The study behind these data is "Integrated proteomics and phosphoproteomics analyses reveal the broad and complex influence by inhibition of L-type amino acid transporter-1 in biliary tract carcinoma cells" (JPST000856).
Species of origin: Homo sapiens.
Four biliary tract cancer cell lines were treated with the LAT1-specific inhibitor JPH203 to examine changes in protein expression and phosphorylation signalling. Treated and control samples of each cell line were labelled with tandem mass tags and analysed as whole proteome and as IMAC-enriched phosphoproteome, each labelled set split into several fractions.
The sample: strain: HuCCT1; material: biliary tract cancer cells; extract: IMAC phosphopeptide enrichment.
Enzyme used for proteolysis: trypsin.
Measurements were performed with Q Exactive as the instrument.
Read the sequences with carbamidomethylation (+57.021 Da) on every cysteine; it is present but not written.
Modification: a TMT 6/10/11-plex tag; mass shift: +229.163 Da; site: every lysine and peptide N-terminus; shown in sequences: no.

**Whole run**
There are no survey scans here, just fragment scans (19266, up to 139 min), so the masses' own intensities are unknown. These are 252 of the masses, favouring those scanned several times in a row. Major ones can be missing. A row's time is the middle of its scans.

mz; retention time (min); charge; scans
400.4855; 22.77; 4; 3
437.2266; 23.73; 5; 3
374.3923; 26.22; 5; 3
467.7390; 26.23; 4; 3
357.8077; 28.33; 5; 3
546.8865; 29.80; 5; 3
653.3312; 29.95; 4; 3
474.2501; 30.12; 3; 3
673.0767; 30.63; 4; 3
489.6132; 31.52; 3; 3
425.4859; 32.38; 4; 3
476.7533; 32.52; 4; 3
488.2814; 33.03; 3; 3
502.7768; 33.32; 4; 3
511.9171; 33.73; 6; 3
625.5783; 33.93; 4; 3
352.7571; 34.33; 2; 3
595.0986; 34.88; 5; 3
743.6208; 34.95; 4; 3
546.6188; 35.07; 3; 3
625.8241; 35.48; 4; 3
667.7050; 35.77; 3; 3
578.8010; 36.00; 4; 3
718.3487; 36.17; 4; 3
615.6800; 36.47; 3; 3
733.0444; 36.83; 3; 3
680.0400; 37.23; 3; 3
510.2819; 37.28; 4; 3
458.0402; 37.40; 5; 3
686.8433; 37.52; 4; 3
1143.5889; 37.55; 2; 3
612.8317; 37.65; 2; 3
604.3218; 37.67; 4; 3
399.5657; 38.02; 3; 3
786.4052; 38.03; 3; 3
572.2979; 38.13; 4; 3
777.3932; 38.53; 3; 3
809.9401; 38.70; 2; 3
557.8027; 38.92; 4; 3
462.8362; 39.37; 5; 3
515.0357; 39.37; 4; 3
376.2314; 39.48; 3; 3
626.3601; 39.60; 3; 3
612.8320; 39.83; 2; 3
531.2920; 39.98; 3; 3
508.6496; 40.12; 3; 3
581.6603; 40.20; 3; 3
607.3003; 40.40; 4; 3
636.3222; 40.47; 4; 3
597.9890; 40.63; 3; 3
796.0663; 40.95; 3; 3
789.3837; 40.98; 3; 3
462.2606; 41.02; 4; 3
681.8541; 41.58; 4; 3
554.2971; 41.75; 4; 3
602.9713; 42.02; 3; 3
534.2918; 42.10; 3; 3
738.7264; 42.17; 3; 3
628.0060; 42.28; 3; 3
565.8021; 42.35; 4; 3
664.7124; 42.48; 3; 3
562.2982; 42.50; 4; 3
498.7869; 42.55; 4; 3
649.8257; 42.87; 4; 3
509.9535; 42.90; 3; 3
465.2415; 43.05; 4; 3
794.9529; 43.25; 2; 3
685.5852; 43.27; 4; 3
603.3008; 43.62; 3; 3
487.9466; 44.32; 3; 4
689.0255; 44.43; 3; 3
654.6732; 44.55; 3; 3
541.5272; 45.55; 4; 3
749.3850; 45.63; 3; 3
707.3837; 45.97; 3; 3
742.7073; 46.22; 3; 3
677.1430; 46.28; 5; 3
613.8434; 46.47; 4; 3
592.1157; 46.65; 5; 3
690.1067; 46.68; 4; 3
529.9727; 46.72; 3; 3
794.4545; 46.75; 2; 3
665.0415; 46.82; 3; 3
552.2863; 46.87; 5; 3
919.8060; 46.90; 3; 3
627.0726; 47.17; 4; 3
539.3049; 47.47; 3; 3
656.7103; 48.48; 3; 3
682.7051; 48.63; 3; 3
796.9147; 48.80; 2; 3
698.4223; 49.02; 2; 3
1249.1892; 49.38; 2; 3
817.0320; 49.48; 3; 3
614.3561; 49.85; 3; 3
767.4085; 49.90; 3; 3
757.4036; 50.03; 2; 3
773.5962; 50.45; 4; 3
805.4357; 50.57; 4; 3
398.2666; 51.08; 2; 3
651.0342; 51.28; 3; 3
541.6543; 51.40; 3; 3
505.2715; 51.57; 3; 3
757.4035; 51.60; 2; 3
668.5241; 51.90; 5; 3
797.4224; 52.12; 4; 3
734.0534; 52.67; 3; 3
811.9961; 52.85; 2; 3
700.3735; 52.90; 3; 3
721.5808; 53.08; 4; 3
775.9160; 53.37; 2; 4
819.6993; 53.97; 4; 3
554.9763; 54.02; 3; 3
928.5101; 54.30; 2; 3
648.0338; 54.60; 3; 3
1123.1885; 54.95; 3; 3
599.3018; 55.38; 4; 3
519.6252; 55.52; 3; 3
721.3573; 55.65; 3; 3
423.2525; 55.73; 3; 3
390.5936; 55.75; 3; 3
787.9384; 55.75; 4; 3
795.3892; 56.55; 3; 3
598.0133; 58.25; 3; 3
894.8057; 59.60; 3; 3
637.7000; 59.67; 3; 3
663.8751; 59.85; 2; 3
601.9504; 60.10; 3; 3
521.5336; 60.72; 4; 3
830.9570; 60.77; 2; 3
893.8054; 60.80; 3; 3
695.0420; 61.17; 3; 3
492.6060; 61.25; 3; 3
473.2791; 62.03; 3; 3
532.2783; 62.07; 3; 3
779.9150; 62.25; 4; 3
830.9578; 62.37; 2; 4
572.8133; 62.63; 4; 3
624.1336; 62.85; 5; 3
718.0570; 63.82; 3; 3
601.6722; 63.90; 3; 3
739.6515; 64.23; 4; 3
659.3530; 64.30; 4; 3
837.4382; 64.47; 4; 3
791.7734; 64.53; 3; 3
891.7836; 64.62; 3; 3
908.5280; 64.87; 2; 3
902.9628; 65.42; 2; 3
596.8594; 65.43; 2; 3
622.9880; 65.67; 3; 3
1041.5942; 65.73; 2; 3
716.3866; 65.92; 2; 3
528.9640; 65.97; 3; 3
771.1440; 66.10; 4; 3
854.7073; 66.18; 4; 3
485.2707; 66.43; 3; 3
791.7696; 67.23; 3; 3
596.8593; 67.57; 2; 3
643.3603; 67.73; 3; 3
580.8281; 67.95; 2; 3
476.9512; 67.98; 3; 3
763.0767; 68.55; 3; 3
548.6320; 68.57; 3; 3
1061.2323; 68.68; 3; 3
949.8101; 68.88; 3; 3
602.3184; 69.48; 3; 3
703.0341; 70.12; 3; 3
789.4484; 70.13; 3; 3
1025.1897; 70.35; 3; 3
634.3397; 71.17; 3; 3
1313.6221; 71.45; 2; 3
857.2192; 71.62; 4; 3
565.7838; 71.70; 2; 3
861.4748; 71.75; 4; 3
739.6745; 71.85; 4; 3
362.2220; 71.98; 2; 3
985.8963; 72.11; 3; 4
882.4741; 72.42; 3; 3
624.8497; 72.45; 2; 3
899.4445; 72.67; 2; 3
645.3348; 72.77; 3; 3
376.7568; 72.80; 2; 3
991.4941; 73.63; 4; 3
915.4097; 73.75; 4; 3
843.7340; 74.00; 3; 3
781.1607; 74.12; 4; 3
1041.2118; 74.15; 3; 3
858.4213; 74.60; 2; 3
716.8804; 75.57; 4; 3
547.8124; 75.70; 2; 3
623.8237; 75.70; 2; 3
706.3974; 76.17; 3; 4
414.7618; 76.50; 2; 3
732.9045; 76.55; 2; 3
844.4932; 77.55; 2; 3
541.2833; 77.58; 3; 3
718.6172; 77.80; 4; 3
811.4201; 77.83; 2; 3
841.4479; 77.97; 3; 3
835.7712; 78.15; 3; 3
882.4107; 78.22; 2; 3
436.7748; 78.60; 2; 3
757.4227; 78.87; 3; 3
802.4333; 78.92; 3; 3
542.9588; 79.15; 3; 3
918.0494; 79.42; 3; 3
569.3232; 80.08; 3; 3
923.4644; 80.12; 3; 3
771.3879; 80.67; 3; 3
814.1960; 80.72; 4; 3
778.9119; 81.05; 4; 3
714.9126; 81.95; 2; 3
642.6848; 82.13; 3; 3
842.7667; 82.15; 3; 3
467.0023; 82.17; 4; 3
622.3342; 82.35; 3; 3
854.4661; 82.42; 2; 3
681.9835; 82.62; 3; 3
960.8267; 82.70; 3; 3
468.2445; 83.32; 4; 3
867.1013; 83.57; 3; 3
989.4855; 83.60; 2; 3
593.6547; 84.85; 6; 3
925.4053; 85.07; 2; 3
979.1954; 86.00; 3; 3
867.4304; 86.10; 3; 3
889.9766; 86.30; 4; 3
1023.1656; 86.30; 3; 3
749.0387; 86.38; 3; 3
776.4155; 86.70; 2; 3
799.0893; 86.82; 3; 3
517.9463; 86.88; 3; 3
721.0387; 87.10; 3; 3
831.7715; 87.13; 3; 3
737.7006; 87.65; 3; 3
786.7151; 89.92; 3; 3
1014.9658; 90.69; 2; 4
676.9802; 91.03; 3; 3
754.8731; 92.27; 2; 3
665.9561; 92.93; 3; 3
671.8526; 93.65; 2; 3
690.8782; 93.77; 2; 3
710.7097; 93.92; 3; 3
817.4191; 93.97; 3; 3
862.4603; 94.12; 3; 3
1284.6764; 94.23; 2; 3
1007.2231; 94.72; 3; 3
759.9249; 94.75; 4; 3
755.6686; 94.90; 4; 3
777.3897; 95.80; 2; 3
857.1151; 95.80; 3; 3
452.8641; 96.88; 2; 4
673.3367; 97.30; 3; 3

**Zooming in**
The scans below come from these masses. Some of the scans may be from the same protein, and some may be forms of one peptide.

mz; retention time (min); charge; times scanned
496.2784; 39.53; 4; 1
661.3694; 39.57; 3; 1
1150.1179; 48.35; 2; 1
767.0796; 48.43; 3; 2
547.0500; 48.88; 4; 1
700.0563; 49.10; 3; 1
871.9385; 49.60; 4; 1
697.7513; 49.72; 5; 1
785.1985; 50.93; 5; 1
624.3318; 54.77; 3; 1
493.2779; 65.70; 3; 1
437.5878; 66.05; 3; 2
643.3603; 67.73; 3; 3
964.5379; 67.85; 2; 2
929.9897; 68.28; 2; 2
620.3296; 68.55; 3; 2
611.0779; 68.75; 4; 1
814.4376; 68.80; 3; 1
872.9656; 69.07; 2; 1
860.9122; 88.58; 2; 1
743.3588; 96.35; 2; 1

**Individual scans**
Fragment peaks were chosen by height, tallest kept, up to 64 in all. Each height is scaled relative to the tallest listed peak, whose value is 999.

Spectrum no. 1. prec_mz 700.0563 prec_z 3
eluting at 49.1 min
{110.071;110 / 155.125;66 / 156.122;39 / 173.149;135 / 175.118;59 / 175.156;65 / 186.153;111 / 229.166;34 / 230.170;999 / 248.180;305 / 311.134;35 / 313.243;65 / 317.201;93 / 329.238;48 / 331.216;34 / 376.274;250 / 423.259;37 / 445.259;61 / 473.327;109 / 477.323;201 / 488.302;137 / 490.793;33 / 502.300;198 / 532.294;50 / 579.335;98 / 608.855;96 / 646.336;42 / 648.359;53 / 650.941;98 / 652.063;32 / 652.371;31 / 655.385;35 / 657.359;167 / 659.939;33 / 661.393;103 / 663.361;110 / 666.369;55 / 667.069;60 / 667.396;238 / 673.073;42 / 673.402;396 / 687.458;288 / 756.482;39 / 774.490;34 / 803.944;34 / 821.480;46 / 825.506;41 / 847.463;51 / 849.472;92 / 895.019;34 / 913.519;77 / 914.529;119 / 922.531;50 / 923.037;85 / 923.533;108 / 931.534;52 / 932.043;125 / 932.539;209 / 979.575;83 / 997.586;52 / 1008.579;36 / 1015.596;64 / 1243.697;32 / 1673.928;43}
Interpreted peaks:
376.27: y1 +K
477.32: y2 +T
687.46: y4 +PI
774.49: y5 +S
317.20: b1 +S
445.26: b2 +Q
532.29: b3 +S
646.34: b5 +GG
502.30: b6++ +K
579.34: b8++ +PG
756.48: y5-H2O
997.59: y8-H3PO4
657.36: b10-H3PO4++
667.40: prec-H3PO4+++
230.17: tag ion
Putative peptide: SQSGGKPGS[Phospho]SPITK (prob. 0.60); SQSGGKPGSS[Phospho]PITK (prob. 0.40)
From: Mediator of RNA polymerase II transcription subunit 1 (MED1, Q15648)

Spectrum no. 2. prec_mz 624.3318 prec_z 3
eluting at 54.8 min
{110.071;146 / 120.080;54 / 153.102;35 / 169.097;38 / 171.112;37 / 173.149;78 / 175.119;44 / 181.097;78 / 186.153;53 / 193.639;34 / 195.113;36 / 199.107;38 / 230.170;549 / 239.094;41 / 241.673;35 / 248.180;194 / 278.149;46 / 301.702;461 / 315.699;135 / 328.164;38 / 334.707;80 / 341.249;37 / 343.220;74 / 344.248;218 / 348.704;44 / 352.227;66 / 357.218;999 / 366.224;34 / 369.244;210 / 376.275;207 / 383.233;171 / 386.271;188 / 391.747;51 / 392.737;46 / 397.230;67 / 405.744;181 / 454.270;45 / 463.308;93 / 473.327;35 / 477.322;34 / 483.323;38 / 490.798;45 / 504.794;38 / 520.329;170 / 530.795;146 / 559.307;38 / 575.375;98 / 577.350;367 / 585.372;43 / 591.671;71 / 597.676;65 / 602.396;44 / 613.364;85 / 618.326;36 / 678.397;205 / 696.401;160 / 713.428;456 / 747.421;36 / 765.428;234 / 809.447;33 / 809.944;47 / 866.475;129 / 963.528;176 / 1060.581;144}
Interpreted peaks:
376.28: y1 +K
463.31: y2 +S
520.33: y3 +G
577.35: y4 +G
678.40: y5 +T
765.43: y6 +S
866.48: y7 +T
963.53: y8 +P
1060.58: y9 +P
530.80: y9++
386.27: b1 +R
193.64: b1++
483.32: b2 +P
315.70: b3++ +F
747.42: y6-H2O
613.36: b3-NH3
713.43: b4-H3PO4
357.22: b4-H3PO4++
405.74: b5-H3PO4++
454.27: b6-H3PO4++
504.79: b7-H3PO4++
602.40: a3
591.67: prec-H3PO4+++
618.33: prec-H2O+++
171.11: internal-PT-CO
181.10: internal-PT-H2O
195.11: internal-PP
199.11: internal-PT
120.08: immonium F
230.17: tag ion
Putative peptide: RPFT[Phospho]PPTSTGGSK (prob. 0.99)
From: Mediator of RNA polymerase II transcription subunit 1 (MED1, Q15648)

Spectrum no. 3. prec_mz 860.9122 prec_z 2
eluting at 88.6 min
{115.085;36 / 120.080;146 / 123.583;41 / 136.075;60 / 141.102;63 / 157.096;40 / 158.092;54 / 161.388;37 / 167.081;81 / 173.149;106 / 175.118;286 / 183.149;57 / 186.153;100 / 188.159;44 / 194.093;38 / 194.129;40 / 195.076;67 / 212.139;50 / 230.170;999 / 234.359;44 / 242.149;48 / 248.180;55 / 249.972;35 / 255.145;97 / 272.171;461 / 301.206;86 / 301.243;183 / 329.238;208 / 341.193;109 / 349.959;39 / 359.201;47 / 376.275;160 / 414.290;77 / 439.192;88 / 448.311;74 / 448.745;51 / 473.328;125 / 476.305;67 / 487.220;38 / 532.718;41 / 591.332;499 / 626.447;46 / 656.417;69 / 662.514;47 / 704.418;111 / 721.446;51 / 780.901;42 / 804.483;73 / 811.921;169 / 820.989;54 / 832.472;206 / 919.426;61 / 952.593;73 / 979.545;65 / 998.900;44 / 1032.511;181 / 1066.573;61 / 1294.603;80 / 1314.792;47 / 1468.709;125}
Interpreted peaks:
175.12: y1 +R
272.17: y2 +P
329.24: b1 +V
476.31: b2 +F
591.33: b3 +D
704.42: b4 +L
832.47: b5 +Q
979.55: b6 +F
1066.57: b7 +S
158.09: y1-NH3
255.15: y2-NH3
341.19: y3-H3PO4
919.43: y8-H3PO4
1032.51: y9-H3PO4
1294.60: y11-H3PO4
301.24: a1
448.31: a2
804.48: a5
811.92: prec-H3PO4++
242.15: internal-LQ
120.08: immonium F
230.17: tag ion
Putative peptide: VFDLQFSTDS[Phospho]PR (prob. 0.80); VFDLQFST[Phospho]DSPR (prob. 0.15)
From: Condensin complex subunit 2 (NCAPH, Q15003)

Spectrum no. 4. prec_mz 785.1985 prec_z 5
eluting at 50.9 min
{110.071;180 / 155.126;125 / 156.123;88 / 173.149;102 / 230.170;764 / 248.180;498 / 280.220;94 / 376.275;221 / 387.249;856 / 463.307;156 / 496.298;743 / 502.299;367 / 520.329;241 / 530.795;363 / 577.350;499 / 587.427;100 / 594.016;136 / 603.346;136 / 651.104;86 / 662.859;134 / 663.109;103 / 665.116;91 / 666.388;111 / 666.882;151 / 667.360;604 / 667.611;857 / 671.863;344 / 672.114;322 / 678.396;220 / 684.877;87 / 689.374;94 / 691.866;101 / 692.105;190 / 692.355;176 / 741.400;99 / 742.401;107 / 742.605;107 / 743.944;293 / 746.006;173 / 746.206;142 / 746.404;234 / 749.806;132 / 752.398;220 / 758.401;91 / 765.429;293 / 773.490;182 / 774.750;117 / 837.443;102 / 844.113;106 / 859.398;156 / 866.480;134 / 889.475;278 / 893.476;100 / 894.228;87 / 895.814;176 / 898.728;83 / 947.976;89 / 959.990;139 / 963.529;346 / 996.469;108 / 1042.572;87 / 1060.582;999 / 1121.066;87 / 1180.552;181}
Interpreted peaks:
376.28: y1 +K
463.31: y2 +S
520.33: y3 +G
577.35: y4 +G
678.40: y5 +T
765.43: y6 +S
866.48: y7 +T
963.53: y8 +P
1060.58: y9 +P
530.80: y9++
587.43: b1 +K
773.49: b3 +AD
387.25: b3++
502.30: b5++ +TE
1042.57: y9-H2O
959.99: y17-H3PO4++
743.94: b8-H3PO4++
110.07: immonium H
230.17: tag ion
Putative peptide: KADTEGKS[Phospho]PSHSSSNRPFT[Phospho]PPTSTGGSK (prob. 0.30); KADTEGKS[Phospho]PSHSS[Phospho]SNRPFTPPTSTGGSK (prob. 0.20); KADTEGKS[Phospho]PSHS[Phospho]SSNRPFTPPTSTGGSK (prob. 0.15); KADTEGKS[Phospho]PSHSSS[Phospho]NRPFTPPTSTGGSK (prob. 0.15)
From: Mediator of RNA polymerase II transcription subunit 1 (MED1, Q15648), if the peptide is right

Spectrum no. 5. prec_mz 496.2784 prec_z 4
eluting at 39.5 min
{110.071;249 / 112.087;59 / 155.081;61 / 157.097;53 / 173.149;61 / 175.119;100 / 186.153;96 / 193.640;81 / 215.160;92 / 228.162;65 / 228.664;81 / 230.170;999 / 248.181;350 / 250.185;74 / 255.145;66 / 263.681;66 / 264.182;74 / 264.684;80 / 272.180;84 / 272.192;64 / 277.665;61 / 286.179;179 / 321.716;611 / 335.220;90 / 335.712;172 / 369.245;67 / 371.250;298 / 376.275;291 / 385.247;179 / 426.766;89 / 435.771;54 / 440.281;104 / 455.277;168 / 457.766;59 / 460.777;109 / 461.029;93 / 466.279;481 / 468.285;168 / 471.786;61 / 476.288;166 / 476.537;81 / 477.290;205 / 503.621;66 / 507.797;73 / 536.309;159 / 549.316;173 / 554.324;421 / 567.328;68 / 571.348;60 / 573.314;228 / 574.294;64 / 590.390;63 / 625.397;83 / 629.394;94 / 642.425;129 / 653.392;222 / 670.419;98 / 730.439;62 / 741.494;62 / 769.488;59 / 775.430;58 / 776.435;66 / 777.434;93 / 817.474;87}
Interpreted peaks:
376.28: y1 +K
466.28: y6++
193.64: b1++ +R
571.35: b3 +AN
286.18: b3++
670.42: b4 +V
335.71: b4++
769.49: b5 +V
385.25: b5++
435.77: b6++ +T
629.39: y3-NH3
730.44: y4-NH3
817.47: y5-NH3
457.77: y6-NH3++
507.80: y7-H3PO4++
440.28: b2-NH3
554.32: b3-NH3
277.67: b3-NH3++
653.39: b4-NH3
426.77: b6-H2O++
477.29: b7-H3PO4++
642.43: a4
741.49: a5
471.79: prec-H3PO4++++
112.09: immonium R-NH3
230.17: tag ion
Putative peptide: RANVVTT[Phospho]PSTNRK (prob. 0.90); RANVVT[Phospho]TPSTNRK (prob. 0.05)
From: Ankyrin repeat and KH domain-containing protein 1 (ANKHD1, Q8IWZ3)

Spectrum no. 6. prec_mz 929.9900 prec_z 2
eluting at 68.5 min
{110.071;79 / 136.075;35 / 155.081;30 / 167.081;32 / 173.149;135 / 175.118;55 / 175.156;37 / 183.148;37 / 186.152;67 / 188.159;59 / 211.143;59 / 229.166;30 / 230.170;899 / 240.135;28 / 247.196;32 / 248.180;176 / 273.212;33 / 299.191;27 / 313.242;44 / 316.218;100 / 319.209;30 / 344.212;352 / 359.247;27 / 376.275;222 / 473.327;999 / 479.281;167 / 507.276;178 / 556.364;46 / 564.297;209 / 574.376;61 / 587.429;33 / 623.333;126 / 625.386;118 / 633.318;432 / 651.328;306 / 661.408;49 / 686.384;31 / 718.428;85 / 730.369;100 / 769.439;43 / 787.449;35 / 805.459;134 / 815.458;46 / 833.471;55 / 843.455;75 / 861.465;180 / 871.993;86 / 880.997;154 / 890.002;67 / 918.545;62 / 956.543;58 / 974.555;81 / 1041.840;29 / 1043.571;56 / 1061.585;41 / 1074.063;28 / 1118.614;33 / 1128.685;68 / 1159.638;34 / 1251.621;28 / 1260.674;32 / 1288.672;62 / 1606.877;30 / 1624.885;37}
Interpreted peaks:
376.28: y1 +K
473.33: y2 +P
574.38: y3 +T
661.41: y4 +S
718.43: y5 +G
805.46: y6 +S
918.55: y7 +I
1128.69: y9 +PL
344.21: b1 +N
507.28: b2 +Y
564.30: b3 +G
359.25: y1-NH3
556.36: y3-H2O
787.45: y6-H2O
633.32: b4-H3PO4
730.37: b5-H3PO4
843.46: b6-H3PO4
956.54: b7-H3PO4
1043.57: b8-H3PO4
1288.67: b11-H3PO4
316.22: a1
479.28: a2
881.00: prec-H3PO4++
183.15: internal-PL-CO
211.14: internal-PL
136.08: immonium Y
230.17: tag ion
Putative peptide: NYGS[Phospho]PLISGSTPK (prob. 0.99)
From: Mediator of RNA polymerase II transcription subunit 1 (MED1, Q15648)

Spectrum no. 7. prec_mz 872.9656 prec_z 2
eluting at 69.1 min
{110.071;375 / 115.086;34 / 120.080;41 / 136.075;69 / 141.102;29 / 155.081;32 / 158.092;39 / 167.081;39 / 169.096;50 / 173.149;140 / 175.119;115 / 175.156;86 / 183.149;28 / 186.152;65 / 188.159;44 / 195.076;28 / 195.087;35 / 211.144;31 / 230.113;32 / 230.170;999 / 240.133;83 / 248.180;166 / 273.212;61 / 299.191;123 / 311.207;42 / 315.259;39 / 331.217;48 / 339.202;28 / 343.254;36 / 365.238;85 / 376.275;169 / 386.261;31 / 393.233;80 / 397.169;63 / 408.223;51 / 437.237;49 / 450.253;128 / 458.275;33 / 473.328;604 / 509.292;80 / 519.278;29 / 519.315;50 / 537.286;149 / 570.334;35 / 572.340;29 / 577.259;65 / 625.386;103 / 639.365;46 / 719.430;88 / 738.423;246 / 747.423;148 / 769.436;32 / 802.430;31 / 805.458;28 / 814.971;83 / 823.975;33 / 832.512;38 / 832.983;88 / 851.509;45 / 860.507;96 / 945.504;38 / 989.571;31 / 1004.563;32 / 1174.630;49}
Relative to scan 6, this peptide measures about 114.05 Da lighter. The peaks in common include scan 6's y1 and y2. Moved by the same mass: scan 6's b2 to 393.23 (b1 here), b3 to 450.25 (b2 here).
Interpreted peaks:
376.28: y1 +K
473.33: y2 +P
393.23: b1 +Y
450.25: b2 +G
537.29: b3 +S
747.42: b5 +PL
860.51: b6 +I
1004.56: b8 +SG
519.28: b3-H2O
1174.63: b10-H3PO4
365.24: a1
509.29: a3
719.43: a5
832.51: a6
823.98: prec-H3PO4++
136.08: immonium Y
230.17: tag ion
Putative peptide: YGSPLISGST[Phospho]PK (prob. 0.80); YGSPLISGS[Phospho]TPK (prob. 0.15); YGSPLIS[Phospho]GSTPK (prob. 0.05)
From: Mediator of RNA polymerase II transcription subunit 1 (MED1, Q15648)

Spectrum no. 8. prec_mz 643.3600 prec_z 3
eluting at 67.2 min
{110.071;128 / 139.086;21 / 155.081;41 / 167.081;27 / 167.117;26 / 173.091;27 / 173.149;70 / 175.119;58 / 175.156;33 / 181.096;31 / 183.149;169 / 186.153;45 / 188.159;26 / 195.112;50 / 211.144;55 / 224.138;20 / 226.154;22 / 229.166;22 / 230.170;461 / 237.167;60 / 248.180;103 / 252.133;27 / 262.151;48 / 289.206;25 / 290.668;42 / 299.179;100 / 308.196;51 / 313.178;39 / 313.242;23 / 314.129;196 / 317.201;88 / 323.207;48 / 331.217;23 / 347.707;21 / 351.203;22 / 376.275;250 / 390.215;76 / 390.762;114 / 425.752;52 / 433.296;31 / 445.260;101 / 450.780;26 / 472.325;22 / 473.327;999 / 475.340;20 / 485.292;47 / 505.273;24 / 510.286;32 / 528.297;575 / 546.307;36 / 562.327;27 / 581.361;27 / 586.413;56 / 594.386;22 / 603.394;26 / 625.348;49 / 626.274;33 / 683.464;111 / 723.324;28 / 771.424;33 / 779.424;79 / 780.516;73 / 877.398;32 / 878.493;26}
Interpreted peaks:
376.28: y1 +K
473.33: y2 +P
237.17: y2++
586.41: y3 +I
683.46: y4 +P
780.52: y5 +P
390.76: y5++
317.20: b1 +S
445.26: b2 +Q
626.27: b3 +T[Phospho]
723.32: b4 +P
877.40: b6 +PG
528.30: b3-H3PO4
625.35: b4-H3PO4
779.42: b6-H3PO4
878.49: b7-H3PO4
289.21: a1
155.08: internal-PG
167.12: internal-PP-CO
173.09: internal-AT
183.15: internal-PI-CO
195.11: internal-PP
211.14: internal-PI
252.13: internal-PPG
308.20: internal-PPI
351.20: internal-PPGV
230.17: tag ion
Putative peptide: SQT[Phospho]PPGVATPPIPK (prob. 0.99)
From: Mediator of RNA polymerase II transcription subunit 1 (MED1, Q15648)

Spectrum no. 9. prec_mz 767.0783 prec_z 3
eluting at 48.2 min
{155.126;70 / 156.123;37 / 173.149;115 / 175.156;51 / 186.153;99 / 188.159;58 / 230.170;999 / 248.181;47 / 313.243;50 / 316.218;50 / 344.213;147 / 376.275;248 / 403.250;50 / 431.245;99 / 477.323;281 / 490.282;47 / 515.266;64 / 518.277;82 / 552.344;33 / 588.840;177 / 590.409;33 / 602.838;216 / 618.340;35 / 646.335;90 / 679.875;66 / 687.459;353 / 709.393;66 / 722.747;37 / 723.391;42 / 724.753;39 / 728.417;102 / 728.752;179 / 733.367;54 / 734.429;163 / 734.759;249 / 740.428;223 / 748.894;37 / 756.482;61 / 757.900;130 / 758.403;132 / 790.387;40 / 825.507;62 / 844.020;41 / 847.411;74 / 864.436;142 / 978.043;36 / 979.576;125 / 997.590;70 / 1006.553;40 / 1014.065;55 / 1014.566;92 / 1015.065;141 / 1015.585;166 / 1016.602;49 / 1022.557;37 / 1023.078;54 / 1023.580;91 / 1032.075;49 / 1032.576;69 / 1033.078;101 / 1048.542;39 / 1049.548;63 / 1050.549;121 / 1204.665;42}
Interpreted peaks:
376.28: y1 +K
477.32: y2 +T
590.41: y3 +I
687.46: y4 +P
344.21: b1 +N
431.25: b2 +S
518.28: b3 +S
646.34: b4 +Q
733.37: b5 +S
790.39: b6 +G
847.41: b7 +G
1204.67: b8 +K
602.84: b8++
679.88: b10++ +PG
723.39: b11++ +S
756.48: y5-H3PO4
997.59: y8-H3PO4
757.90: b12-H3PO4++
316.22: a1
403.25: a2
490.28: a3
618.34: a4
230.17: tag ion
758.40: b12-H3PO4++ isotope
Putative peptide: NSSQSGGKPGSS[Phospho]PITK (prob. 0.98)
From: Mediator of RNA polymerase II transcription subunit 1 (MED1, Q15648)

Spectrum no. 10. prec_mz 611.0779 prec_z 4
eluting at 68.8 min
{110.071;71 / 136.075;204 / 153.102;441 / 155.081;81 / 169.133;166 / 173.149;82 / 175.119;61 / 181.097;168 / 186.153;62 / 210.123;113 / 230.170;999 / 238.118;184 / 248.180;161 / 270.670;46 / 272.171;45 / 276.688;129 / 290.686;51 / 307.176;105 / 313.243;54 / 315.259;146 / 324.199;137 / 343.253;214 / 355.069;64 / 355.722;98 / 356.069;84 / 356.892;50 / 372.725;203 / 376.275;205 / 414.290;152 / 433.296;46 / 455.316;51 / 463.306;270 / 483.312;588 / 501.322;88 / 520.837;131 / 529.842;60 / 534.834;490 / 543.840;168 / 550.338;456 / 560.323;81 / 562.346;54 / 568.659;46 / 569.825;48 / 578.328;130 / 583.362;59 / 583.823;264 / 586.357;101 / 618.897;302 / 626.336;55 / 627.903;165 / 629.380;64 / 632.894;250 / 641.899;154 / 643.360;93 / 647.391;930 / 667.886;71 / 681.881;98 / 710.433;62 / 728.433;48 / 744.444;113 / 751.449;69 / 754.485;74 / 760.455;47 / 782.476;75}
Interpreted peaks:
376.28: y1 +K
463.31: y2 +S
550.34: y3 +S
647.39: y4 +P
324.20: y4++
744.44: y5 +P
372.73: y5++
343.25: b1 +L
414.29: b2 +A
583.82: b6++
681.88: b8++ +PV
629.38: y4-H2O
483.31: b3-H3PO4
534.83: b6-H3PO4++
583.36: b7-H3PO4++
632.89: b8-H3PO4++
315.26: a1
155.08: internal-PG
455.32: internal-KP
586.36: internal-PMK
782.48: internal-PMKPV
230.17: tag ion
Putative peptide: LAS[Phospho]PMKPVPGT[Phospho]PPSSK (prob. 0.99)
From: Mediator of RNA polymerase II transcription subunit 1 (MED1, Q15648)

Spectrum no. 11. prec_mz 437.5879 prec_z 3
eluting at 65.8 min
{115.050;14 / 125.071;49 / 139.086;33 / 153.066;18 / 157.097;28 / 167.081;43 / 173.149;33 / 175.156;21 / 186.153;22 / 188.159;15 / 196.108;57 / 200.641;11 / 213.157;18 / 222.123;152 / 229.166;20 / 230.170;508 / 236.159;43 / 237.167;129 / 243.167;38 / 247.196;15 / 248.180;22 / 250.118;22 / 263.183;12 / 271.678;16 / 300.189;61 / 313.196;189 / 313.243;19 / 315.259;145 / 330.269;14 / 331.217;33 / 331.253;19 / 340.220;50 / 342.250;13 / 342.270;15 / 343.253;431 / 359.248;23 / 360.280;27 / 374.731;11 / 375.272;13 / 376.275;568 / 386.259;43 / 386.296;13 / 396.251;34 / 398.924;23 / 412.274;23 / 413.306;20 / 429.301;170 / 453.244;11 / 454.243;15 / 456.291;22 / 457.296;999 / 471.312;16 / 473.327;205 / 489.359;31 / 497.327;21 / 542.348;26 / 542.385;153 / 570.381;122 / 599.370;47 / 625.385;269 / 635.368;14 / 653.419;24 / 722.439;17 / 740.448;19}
Interpreted peaks:
376.28: y1 +K
473.33: y2 +P
237.17: y2++
343.25: b1 +L
457.30: b2 +N
570.38: b3 +L
359.25: y1-NH3
542.35: y3-H3PO4
271.68: y3-H3PO4++
653.42: b4-H2O
740.45: b5-H3PO4
315.26: a1
429.30: a2
542.39: a3
230.17: tag ion
Putative peptide: LNLTS[Phospho]PK (prob. 0.95)
From: Ankyrin repeat and KH domain-containing protein 1 (ANKHD1, Q8IWZ3)

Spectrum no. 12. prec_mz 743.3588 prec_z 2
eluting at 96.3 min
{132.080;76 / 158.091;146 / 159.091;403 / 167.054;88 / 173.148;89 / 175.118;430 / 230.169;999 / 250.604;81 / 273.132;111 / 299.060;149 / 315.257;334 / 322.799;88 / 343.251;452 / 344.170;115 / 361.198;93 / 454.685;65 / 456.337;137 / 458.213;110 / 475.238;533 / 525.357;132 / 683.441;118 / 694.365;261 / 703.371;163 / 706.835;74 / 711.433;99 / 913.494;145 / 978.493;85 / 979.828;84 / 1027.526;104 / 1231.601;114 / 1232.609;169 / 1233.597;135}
Interpreted peaks:
175.12: y1 +R
361.20: y2 +W
475.24: y3 +N
343.25: b1 +L
456.34: b2 +L
158.09: y1-NH3
344.17: y2-NH3
458.21: y3-NH3
525.36: b3-H3PO4
711.43: b4-H3PO4
913.49: b6-H3PO4
1027.53: b7-H3PO4
315.26: a1
694.37: prec-H3PO4++
159.09: immonium W
230.17: tag ion
Putative peptide: LLS[Phospho]WSDNWR (prob. 0.95)
From: 5'(3')-deoxyribonucleotidase, cytosolic type (NT5C, Q8TCD5)

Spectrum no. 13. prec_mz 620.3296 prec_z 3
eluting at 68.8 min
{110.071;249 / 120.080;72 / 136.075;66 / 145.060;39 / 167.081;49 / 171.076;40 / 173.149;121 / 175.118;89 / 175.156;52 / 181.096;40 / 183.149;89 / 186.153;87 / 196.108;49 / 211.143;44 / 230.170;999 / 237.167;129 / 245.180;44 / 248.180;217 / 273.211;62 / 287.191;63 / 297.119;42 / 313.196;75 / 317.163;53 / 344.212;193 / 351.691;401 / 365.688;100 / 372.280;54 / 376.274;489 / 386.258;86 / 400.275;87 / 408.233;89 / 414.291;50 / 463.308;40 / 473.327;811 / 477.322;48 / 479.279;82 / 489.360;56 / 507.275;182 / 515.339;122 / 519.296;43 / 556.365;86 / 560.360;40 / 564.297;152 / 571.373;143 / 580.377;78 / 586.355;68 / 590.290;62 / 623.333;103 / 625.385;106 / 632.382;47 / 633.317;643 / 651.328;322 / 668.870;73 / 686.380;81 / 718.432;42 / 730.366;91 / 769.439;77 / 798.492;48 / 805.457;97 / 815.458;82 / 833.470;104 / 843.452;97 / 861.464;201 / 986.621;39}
The same neutral mass as scan 6, at another charge and at about the same time. Shared peaks include that scan's b1, b2, b3, y1, y2, y5 and y6.
Interpreted peaks:
376.27: y1 +K
473.33: y2 +P
237.17: y2++
718.43: y5 +GST
805.46: y6 +S
344.21: b1 +N
507.28: b2 +Y
564.30: b3 +G
556.37: y3-H2O
633.32: b4-H3PO4
730.37: b5-H3PO4
843.45: b6-H3PO4
479.28: a2
136.08: immonium Y
230.17: tag ion
Putative peptide: NYGS[Phospho]PLISGSTPK (prob. 0.65); NYGSPLIS[Phospho]GSTPK (prob. 0.25); NYGSPLISGST[Phospho]PK (prob. 0.10)
From: Mediator of RNA polymerase II transcription subunit 1 (MED1, Q15648)

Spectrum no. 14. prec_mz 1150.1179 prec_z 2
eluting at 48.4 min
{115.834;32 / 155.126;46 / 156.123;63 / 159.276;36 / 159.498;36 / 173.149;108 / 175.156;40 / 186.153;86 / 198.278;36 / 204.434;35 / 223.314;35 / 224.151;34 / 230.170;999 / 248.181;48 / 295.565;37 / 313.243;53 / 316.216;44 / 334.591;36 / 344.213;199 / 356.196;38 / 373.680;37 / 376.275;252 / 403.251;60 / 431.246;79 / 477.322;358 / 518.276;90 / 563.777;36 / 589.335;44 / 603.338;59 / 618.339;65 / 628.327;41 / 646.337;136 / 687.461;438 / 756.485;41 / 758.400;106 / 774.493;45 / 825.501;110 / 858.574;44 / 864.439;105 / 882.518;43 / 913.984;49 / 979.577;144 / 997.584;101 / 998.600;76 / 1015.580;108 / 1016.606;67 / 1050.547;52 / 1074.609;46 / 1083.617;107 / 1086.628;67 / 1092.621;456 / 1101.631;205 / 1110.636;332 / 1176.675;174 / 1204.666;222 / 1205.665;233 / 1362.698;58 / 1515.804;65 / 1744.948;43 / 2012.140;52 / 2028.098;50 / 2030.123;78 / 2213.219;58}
Same neutral mass as scan 9, at another charge and at about the same time. A modification may sit on another residue here, which would move the fragments between the two sites. Shared peaks include that scan's b1, b2, b3, b4, b8, y1, y2 and y4.
Interpreted peaks:
376.28: y1 +K
477.32: y2 +T
687.46: y4 +PI
774.49: y5 +S
344.21: b1 +N
431.25: b2 +S
518.28: b3 +S
646.34: b4 +Q
1204.67: b8
756.49: y5-H2O
997.58: y8-H3PO4
628.33: b4-H2O
316.22: a1
403.25: a2
618.34: a4
1176.68: a8
230.17: tag ion
1205.67: b8 isotope
Putative peptide: NSSQSGGKPGS[Phospho]SPITK (prob. 0.55); NSSQSGGKPGSS[Phospho]PITK (prob. 0.40)
From: Mediator of RNA polymerase II transcription subunit 1 (MED1, Q15648)

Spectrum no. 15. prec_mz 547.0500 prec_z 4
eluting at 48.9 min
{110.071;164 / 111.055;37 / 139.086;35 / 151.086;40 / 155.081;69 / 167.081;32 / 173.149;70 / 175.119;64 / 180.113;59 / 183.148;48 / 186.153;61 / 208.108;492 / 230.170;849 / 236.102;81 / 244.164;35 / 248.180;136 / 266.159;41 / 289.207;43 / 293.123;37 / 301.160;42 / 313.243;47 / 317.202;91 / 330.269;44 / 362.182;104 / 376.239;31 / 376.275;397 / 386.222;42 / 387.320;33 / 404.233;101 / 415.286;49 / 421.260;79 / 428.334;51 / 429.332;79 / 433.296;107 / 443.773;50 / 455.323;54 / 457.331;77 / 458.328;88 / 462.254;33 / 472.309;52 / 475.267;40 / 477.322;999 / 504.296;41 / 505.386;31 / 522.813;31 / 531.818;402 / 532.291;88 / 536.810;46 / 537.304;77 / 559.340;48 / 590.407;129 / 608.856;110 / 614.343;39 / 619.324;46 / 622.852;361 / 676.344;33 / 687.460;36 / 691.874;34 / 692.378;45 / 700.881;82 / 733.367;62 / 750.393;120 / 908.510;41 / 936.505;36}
Compared with scan 9, the neutral mass is about 114.04 Da lighter. Recurring here: scan 9's y1, y2, y3 and y4. Shifted by that mass: that scan's b2 to 317.20 (b1 here), b3 to 404.23 (b2 here), b4 to 532.29 (b3 here), b5 to 619.32 (b4 here), b6 to 676.34 (b5 here).
Interpreted peaks:
376.28: y1 +K
477.32: y2 +T
590.41: y3 +I
687.46: y4 +P
317.20: b1 +S
404.23: b2 +S
532.29: b3 +Q
619.32: b4 +S
676.34: b5 +G
733.37: b6 +G
622.85: b9++ +KPG
386.22: b2-H2O
536.81: b7-H2O++
537.30: b7-NH3++
614.34: b9-NH3++
700.88: b11-H3PO4++
289.21: a1
376.24: a2
504.30: a3
472.31: internal-GGK
559.34: internal-SGGK
230.17: tag ion
Putative peptide: SSQSGGKPGSS[Phospho]PITK (prob. 0.80); SSQSGGKPGS[Phospho]SPITK (prob. 0.15)
From: Mediator of RNA polymerase II transcription subunit 1 (MED1, Q15648)

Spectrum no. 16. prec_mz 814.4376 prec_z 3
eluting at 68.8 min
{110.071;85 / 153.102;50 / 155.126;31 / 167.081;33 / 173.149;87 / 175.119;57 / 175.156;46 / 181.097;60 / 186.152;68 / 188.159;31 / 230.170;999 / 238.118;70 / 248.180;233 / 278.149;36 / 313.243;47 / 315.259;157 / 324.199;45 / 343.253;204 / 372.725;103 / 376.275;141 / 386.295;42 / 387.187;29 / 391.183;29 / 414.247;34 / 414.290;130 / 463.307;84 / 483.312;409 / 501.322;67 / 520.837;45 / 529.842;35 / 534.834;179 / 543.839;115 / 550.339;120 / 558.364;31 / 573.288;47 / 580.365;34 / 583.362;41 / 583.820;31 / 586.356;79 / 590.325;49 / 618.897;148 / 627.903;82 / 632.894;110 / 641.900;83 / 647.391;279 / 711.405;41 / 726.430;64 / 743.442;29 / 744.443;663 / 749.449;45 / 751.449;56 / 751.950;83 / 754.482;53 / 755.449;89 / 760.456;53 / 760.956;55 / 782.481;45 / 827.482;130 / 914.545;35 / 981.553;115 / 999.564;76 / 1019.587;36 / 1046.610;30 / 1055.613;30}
Same neutral mass as scan 10, at another charge and at about the same time. The peaks in common include scan 10's b6++, y1, y2, y3, y4, y4++, y5 and y5++.
Interpreted peaks:
376.28: y1 +K
463.31: y2 +S
550.34: y3 +S
647.39: y4 +P
324.20: y4++
744.44: y5 +P
372.73: y5++
343.25: b1 +L
414.29: b2 +A
583.82: b6++
726.43: y5-H2O
827.48: y6-H3PO4
414.25: y6-H3PO4++
981.55: y8-H3PO4
483.31: b3-H3PO4
580.37: b4-H3PO4
711.41: b5-H3PO4
534.83: b6-H3PO4++
583.36: b7-H3PO4++
632.89: b8-H3PO4++
315.26: a1
386.30: a2
586.36: internal-PMK
782.48: internal-PMKPV
230.17: tag ion
Putative peptide: LAS[Phospho]PMKPVPGT[Phospho]PPSSK (prob. 0.99)
From: Mediator of RNA polymerase II transcription subunit 1 (MED1, Q15648)

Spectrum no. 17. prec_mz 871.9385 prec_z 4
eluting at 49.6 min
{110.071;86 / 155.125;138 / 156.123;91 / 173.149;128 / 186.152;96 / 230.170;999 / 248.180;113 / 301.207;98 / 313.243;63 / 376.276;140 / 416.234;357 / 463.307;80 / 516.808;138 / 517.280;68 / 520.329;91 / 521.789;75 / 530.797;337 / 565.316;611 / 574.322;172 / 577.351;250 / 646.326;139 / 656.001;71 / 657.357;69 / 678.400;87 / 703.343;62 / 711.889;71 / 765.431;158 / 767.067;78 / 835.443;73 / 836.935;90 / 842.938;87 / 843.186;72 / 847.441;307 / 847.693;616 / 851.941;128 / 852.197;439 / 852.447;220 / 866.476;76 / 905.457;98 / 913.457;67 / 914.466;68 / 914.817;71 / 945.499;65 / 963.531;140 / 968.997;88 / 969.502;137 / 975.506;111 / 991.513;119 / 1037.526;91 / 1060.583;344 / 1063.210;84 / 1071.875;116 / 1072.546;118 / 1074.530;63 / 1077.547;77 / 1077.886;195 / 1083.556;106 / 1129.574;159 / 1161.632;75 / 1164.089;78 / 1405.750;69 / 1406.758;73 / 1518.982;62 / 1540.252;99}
Against scan 2, the neutral mass is about 1613.75 Da heavier. Recurring here: that scan's y1, y2, y3, y4, y5, y6, y7 and y8.
Interpreted peaks:
376.28: y1 +K
463.31: y2 +S
520.33: y3 +G
577.35: y4 +G
678.40: y5 +T
765.43: y6 +S
866.48: y7 +T
963.53: y8 +P
1161.63: y10 +TP
1405.75: y12 +PF
969.00: y17++
1037.53: y18++ +H
1129.57: y20++ +PS
301.21: b1 +A
416.23: b2 +D
517.28: b3 +T
646.33: b4 +E
703.34: b5 +G
521.79: y9-H2O++
565.32: b7-H3PO4++
657.36: b9-H3PO4++
913.46: b14-H3PO4++
991.51: b15-H3PO4++
1164.09: b18-H3PO4++
847.44: prec-H3PO4++++
110.07: immonium H
230.17: tag ion
847.69: prec-H3PO4++++ isotope
969.50: y17++ isotope
1406.76: y12 isotope
Putative peptide: ADTEGKS[Phospho]PSHSSSNRPFTPPTSTGGSK (prob. 0.95)
From: Mediator of RNA polymerase II transcription subunit 1 (MED1, Q15648)

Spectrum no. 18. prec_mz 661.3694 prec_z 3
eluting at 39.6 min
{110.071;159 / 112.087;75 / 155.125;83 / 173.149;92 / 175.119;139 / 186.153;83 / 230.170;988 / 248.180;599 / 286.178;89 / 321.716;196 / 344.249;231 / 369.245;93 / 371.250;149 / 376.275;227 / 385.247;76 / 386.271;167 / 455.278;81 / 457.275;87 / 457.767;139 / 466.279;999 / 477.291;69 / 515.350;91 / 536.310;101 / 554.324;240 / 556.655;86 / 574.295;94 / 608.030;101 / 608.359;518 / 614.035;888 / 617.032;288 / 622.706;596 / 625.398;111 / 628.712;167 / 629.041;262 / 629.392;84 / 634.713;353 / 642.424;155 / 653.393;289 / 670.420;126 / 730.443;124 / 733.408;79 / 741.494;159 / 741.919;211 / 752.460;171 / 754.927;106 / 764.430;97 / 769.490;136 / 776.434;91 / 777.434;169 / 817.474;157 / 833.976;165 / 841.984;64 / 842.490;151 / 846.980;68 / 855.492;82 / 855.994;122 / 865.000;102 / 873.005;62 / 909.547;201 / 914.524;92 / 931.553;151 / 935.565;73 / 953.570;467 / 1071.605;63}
The same neutral mass as scan 5, at another charge and at about the same time. The peaks in common include that scan's b3++, b4, b5, b5++, y1 and y6++.
Interpreted peaks:
376.28: y1 +K
931.55: y6
466.28: y6++
386.27: b1 +R
286.18: b3++ +AN
670.42: b4 +V
769.49: b5 +V
385.25: b5++
515.35: y2-NH3
629.39: y3-NH3
730.44: y4-NH3
817.47: y5-NH3
914.52: y6-NH3
457.28: y6-H2O++
457.77: y6-NH3++
554.32: b3-NH3
653.39: b4-NH3
752.46: b5-NH3
953.57: b7-H3PO4
477.29: b7-H3PO4++
754.93: b12-H3PO4++
642.42: a4
741.49: a5
628.71: prec-H3PO4+++
112.09: immonium R-NH3
230.17: tag ion
629.04: prec-H3PO4+++ isotope
Putative peptide: RANVVTT[Phospho]PSTNRK (prob. 0.90); RANVVT[Phospho]TPSTNRK (prob. 0.10)
From: Ankyrin repeat and KH domain-containing protein 1 (ANKHD1, Q8IWZ3)

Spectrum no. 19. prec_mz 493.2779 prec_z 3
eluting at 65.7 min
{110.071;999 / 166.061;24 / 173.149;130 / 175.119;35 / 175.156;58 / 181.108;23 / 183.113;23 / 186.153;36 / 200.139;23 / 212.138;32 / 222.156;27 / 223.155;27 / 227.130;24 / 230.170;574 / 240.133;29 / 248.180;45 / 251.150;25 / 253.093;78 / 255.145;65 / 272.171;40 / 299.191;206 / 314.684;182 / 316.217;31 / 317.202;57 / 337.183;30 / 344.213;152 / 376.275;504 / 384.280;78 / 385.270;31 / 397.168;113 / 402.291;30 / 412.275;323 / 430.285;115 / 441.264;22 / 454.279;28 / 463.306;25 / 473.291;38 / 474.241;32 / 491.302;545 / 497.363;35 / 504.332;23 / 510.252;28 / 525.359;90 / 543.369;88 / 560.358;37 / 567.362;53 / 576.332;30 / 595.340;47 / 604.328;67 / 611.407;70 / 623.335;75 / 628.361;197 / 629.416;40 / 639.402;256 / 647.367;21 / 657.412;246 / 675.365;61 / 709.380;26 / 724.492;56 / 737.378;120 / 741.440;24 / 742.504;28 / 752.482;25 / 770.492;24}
Interpreted peaks:
376.28: y1 +K
491.30: y2 +D
628.36: y3 +H
314.68: y3++
741.44: y4 +I
397.17: b1 +S[Phospho]
510.25: b2 +L
623.34: b3 +L
737.38: b4 +N
473.29: y2-H2O
412.28: b2-H3PO4
525.36: b3-H3PO4
639.40: b4-H3PO4
752.48: b5-H3PO4
595.34: a3
709.38: a4
223.16: internal-IH-CO
251.15: internal-IH
253.09: internal-HD
110.07: immonium H
230.17: tag ion
Putative peptide: S[Phospho]LLNIHDK (prob. 0.99)
From: Coiled-coil domain-containing protein 14 (CCDC14, Q49A88)

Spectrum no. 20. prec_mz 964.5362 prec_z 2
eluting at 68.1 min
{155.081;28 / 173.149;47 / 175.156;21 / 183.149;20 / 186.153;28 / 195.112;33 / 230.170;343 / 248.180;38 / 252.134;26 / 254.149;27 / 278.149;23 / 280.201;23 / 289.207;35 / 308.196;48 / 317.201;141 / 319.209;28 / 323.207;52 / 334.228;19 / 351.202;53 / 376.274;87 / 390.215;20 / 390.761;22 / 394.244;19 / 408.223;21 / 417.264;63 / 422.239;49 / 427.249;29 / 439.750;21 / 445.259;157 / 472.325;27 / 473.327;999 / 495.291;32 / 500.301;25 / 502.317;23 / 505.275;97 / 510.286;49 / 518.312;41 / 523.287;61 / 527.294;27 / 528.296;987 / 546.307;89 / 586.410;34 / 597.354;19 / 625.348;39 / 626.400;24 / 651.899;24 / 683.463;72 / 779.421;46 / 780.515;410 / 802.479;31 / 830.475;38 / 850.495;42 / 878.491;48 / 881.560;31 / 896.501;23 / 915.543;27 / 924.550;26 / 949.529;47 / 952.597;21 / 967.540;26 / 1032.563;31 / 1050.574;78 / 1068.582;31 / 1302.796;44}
Same neutral mass as scan 8, in a different charge state. Recurring here: that scan's b1, b2, y1, y2, y3, y4 and y5.
Interpreted peaks:
376.27: y1 +K
473.33: y2 +P
586.41: y3 +I
683.46: y4 +P
780.52: y5 +P
881.56: y6 +T
952.60: y7 +A
1302.80: y11
651.90: y11++
317.20: b1 +S
445.26: b2 +Q
427.25: b2-H2O
528.30: b3-H3PO4
625.35: b4-H3PO4
779.42: b6-H3PO4
878.49: b7-H3PO4
949.53: b8-H3PO4
1050.57: b9-H3PO4
289.21: a1
417.26: a2
915.54: prec-H3PO4++
155.08: internal-PG
195.11: internal-PP
252.13: internal-PPG
254.15: internal-PGV
308.20: internal-PPI
351.20: internal-PPGV
422.24: internal-PPGVA
523.29: internal-PPGVAT
230.17: tag ion
Putative peptide: SQT[Phospho]PPGVATPPIPK (prob. 0.99)
From: Mediator of RNA polymerase II transcription subunit 1 (MED1, Q15648)

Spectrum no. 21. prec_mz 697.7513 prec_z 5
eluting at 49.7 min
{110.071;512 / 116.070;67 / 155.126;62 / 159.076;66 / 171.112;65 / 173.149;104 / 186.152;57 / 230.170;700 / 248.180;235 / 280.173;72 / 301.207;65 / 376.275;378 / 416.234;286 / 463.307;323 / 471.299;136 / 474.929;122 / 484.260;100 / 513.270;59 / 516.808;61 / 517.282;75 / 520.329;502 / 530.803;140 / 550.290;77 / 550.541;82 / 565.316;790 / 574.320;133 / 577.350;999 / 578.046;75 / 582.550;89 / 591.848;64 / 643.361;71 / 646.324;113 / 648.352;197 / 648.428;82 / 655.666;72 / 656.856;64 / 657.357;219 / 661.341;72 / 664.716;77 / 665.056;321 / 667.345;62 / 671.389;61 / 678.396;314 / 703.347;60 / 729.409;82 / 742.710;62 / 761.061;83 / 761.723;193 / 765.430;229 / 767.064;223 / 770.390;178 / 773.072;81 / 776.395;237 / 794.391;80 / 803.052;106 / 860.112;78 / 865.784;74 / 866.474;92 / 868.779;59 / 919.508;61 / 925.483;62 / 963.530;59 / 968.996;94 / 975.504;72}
The same neutral mass as scan 17, in a different charge state and at about the same time. The peaks in common include scan 17's y2, y3, y4, y5, y6, y7, y8 and y17++.
Interpreted peaks:
376.28: y1 +K
463.31: y2 +S
520.33: y3 +G
577.35: y4 +G
678.40: y5 +T
765.43: y6 +S
866.47: y7 +T
963.53: y8 +P
925.48: y16++
969.00: y17++ +S
301.21: b1 +A
416.23: b2 +D
517.28: b3 +T
646.32: b4 +E
703.35: b5 +G
530.80: b6++ +K
280.17: y4-H2O++
565.32: b7-H3PO4++
657.36: b9-H3PO4++
159.08: internal-TG
110.07: immonium H
230.17: tag ion
Putative peptide: ADTEGKS[Phospho]PSHSSSNRPFTPPTSTGGSK (prob. 0.80); ADTEGKSPS[Phospho]HSSSNRPFTPPTSTGGSK (prob. 0.20)
From: Mediator of RNA polymerase II transcription subunit 1 (MED1, Q15648)

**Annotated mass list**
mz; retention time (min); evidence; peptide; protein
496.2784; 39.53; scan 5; RANVVTT[Phospho]PSTNRK (site uncertain); ANKHD1
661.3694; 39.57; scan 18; RANVVTT[Phospho]PSTNRK (site uncertain); ANKHD1
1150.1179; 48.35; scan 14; NSSQSGGKPGS[Phospho]SPITK (site uncertain); MED1
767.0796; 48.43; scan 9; NSSQSGGKPGSS[Phospho]PITK; MED1
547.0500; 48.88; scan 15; SSQSGGKPGSS[Phospho]PITK (site uncertain); MED1
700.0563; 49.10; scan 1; SQSGGKPGS[Phospho]SPITK (site uncertain); MED1
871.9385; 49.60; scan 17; ADTEGKS[Phospho]PSHSSSNRPFTPPTSTGGSK; MED1
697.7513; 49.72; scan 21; ADTEGKS[Phospho]PSHSSSNRPFTPPTSTGGSK (site uncertain); MED1
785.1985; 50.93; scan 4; KADTEGKS[Phospho]PSHSSSNRPFT[Phospho]PPTSTGGSK (only a guess); MED1, if the peptide is right
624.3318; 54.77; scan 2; RPFT[Phospho]PPTSTGGSK; MED1
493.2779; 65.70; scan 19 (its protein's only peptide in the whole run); S[Phospho]LLNIHDK; CCDC14 (rests on one peptide)
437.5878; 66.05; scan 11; LNLTS[Phospho]PK; ANKHD1
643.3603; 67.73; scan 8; SQT[Phospho]PPGVATPPIPK; MED1
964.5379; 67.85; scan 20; SQT[Phospho]PPGVATPPIPK; MED1
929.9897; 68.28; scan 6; NYGS[Phospho]PLISGSTPK; MED1
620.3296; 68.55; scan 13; NYGS[Phospho]PLISGSTPK (site uncertain); MED1
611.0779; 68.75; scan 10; LAS[Phospho]PMKPVPGT[Phospho]PPSSK; MED1
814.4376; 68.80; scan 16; LAS[Phospho]PMKPVPGT[Phospho]PPSSK; MED1
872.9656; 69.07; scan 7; YGSPLISGST[Phospho]PK (site uncertain); MED1
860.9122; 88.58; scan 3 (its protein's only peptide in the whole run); VFDLQFSTDS[Phospho]PR (site uncertain); NCAPH (rests on one peptide)
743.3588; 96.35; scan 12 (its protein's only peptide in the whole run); LLS[Phospho]WSDNWR; NT5C (rests on one peptide)

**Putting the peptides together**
- Scans 1, 2, 6, 7, 8, 9, 10, 13, 14, 15, 16, 17, 20 and 21: 9 peptides of Mediator of RNA polymerase II transcription subunit 1 (MED1, Q15648). These scans cover residues 1015-1041, 1049-1062, 1145-1160, 1205-1220 and 1430-1442 of its 1581 residues. Scan 4 may belong here too.
- Scans 5, 11 and 18: 2 peptides of Ankyrin repeat and KH domain-containing protein 1 (ANKHD1, Q8IWZ3). These scans cover residues 1532-1544 and 1675-1681 of its 2542 residues.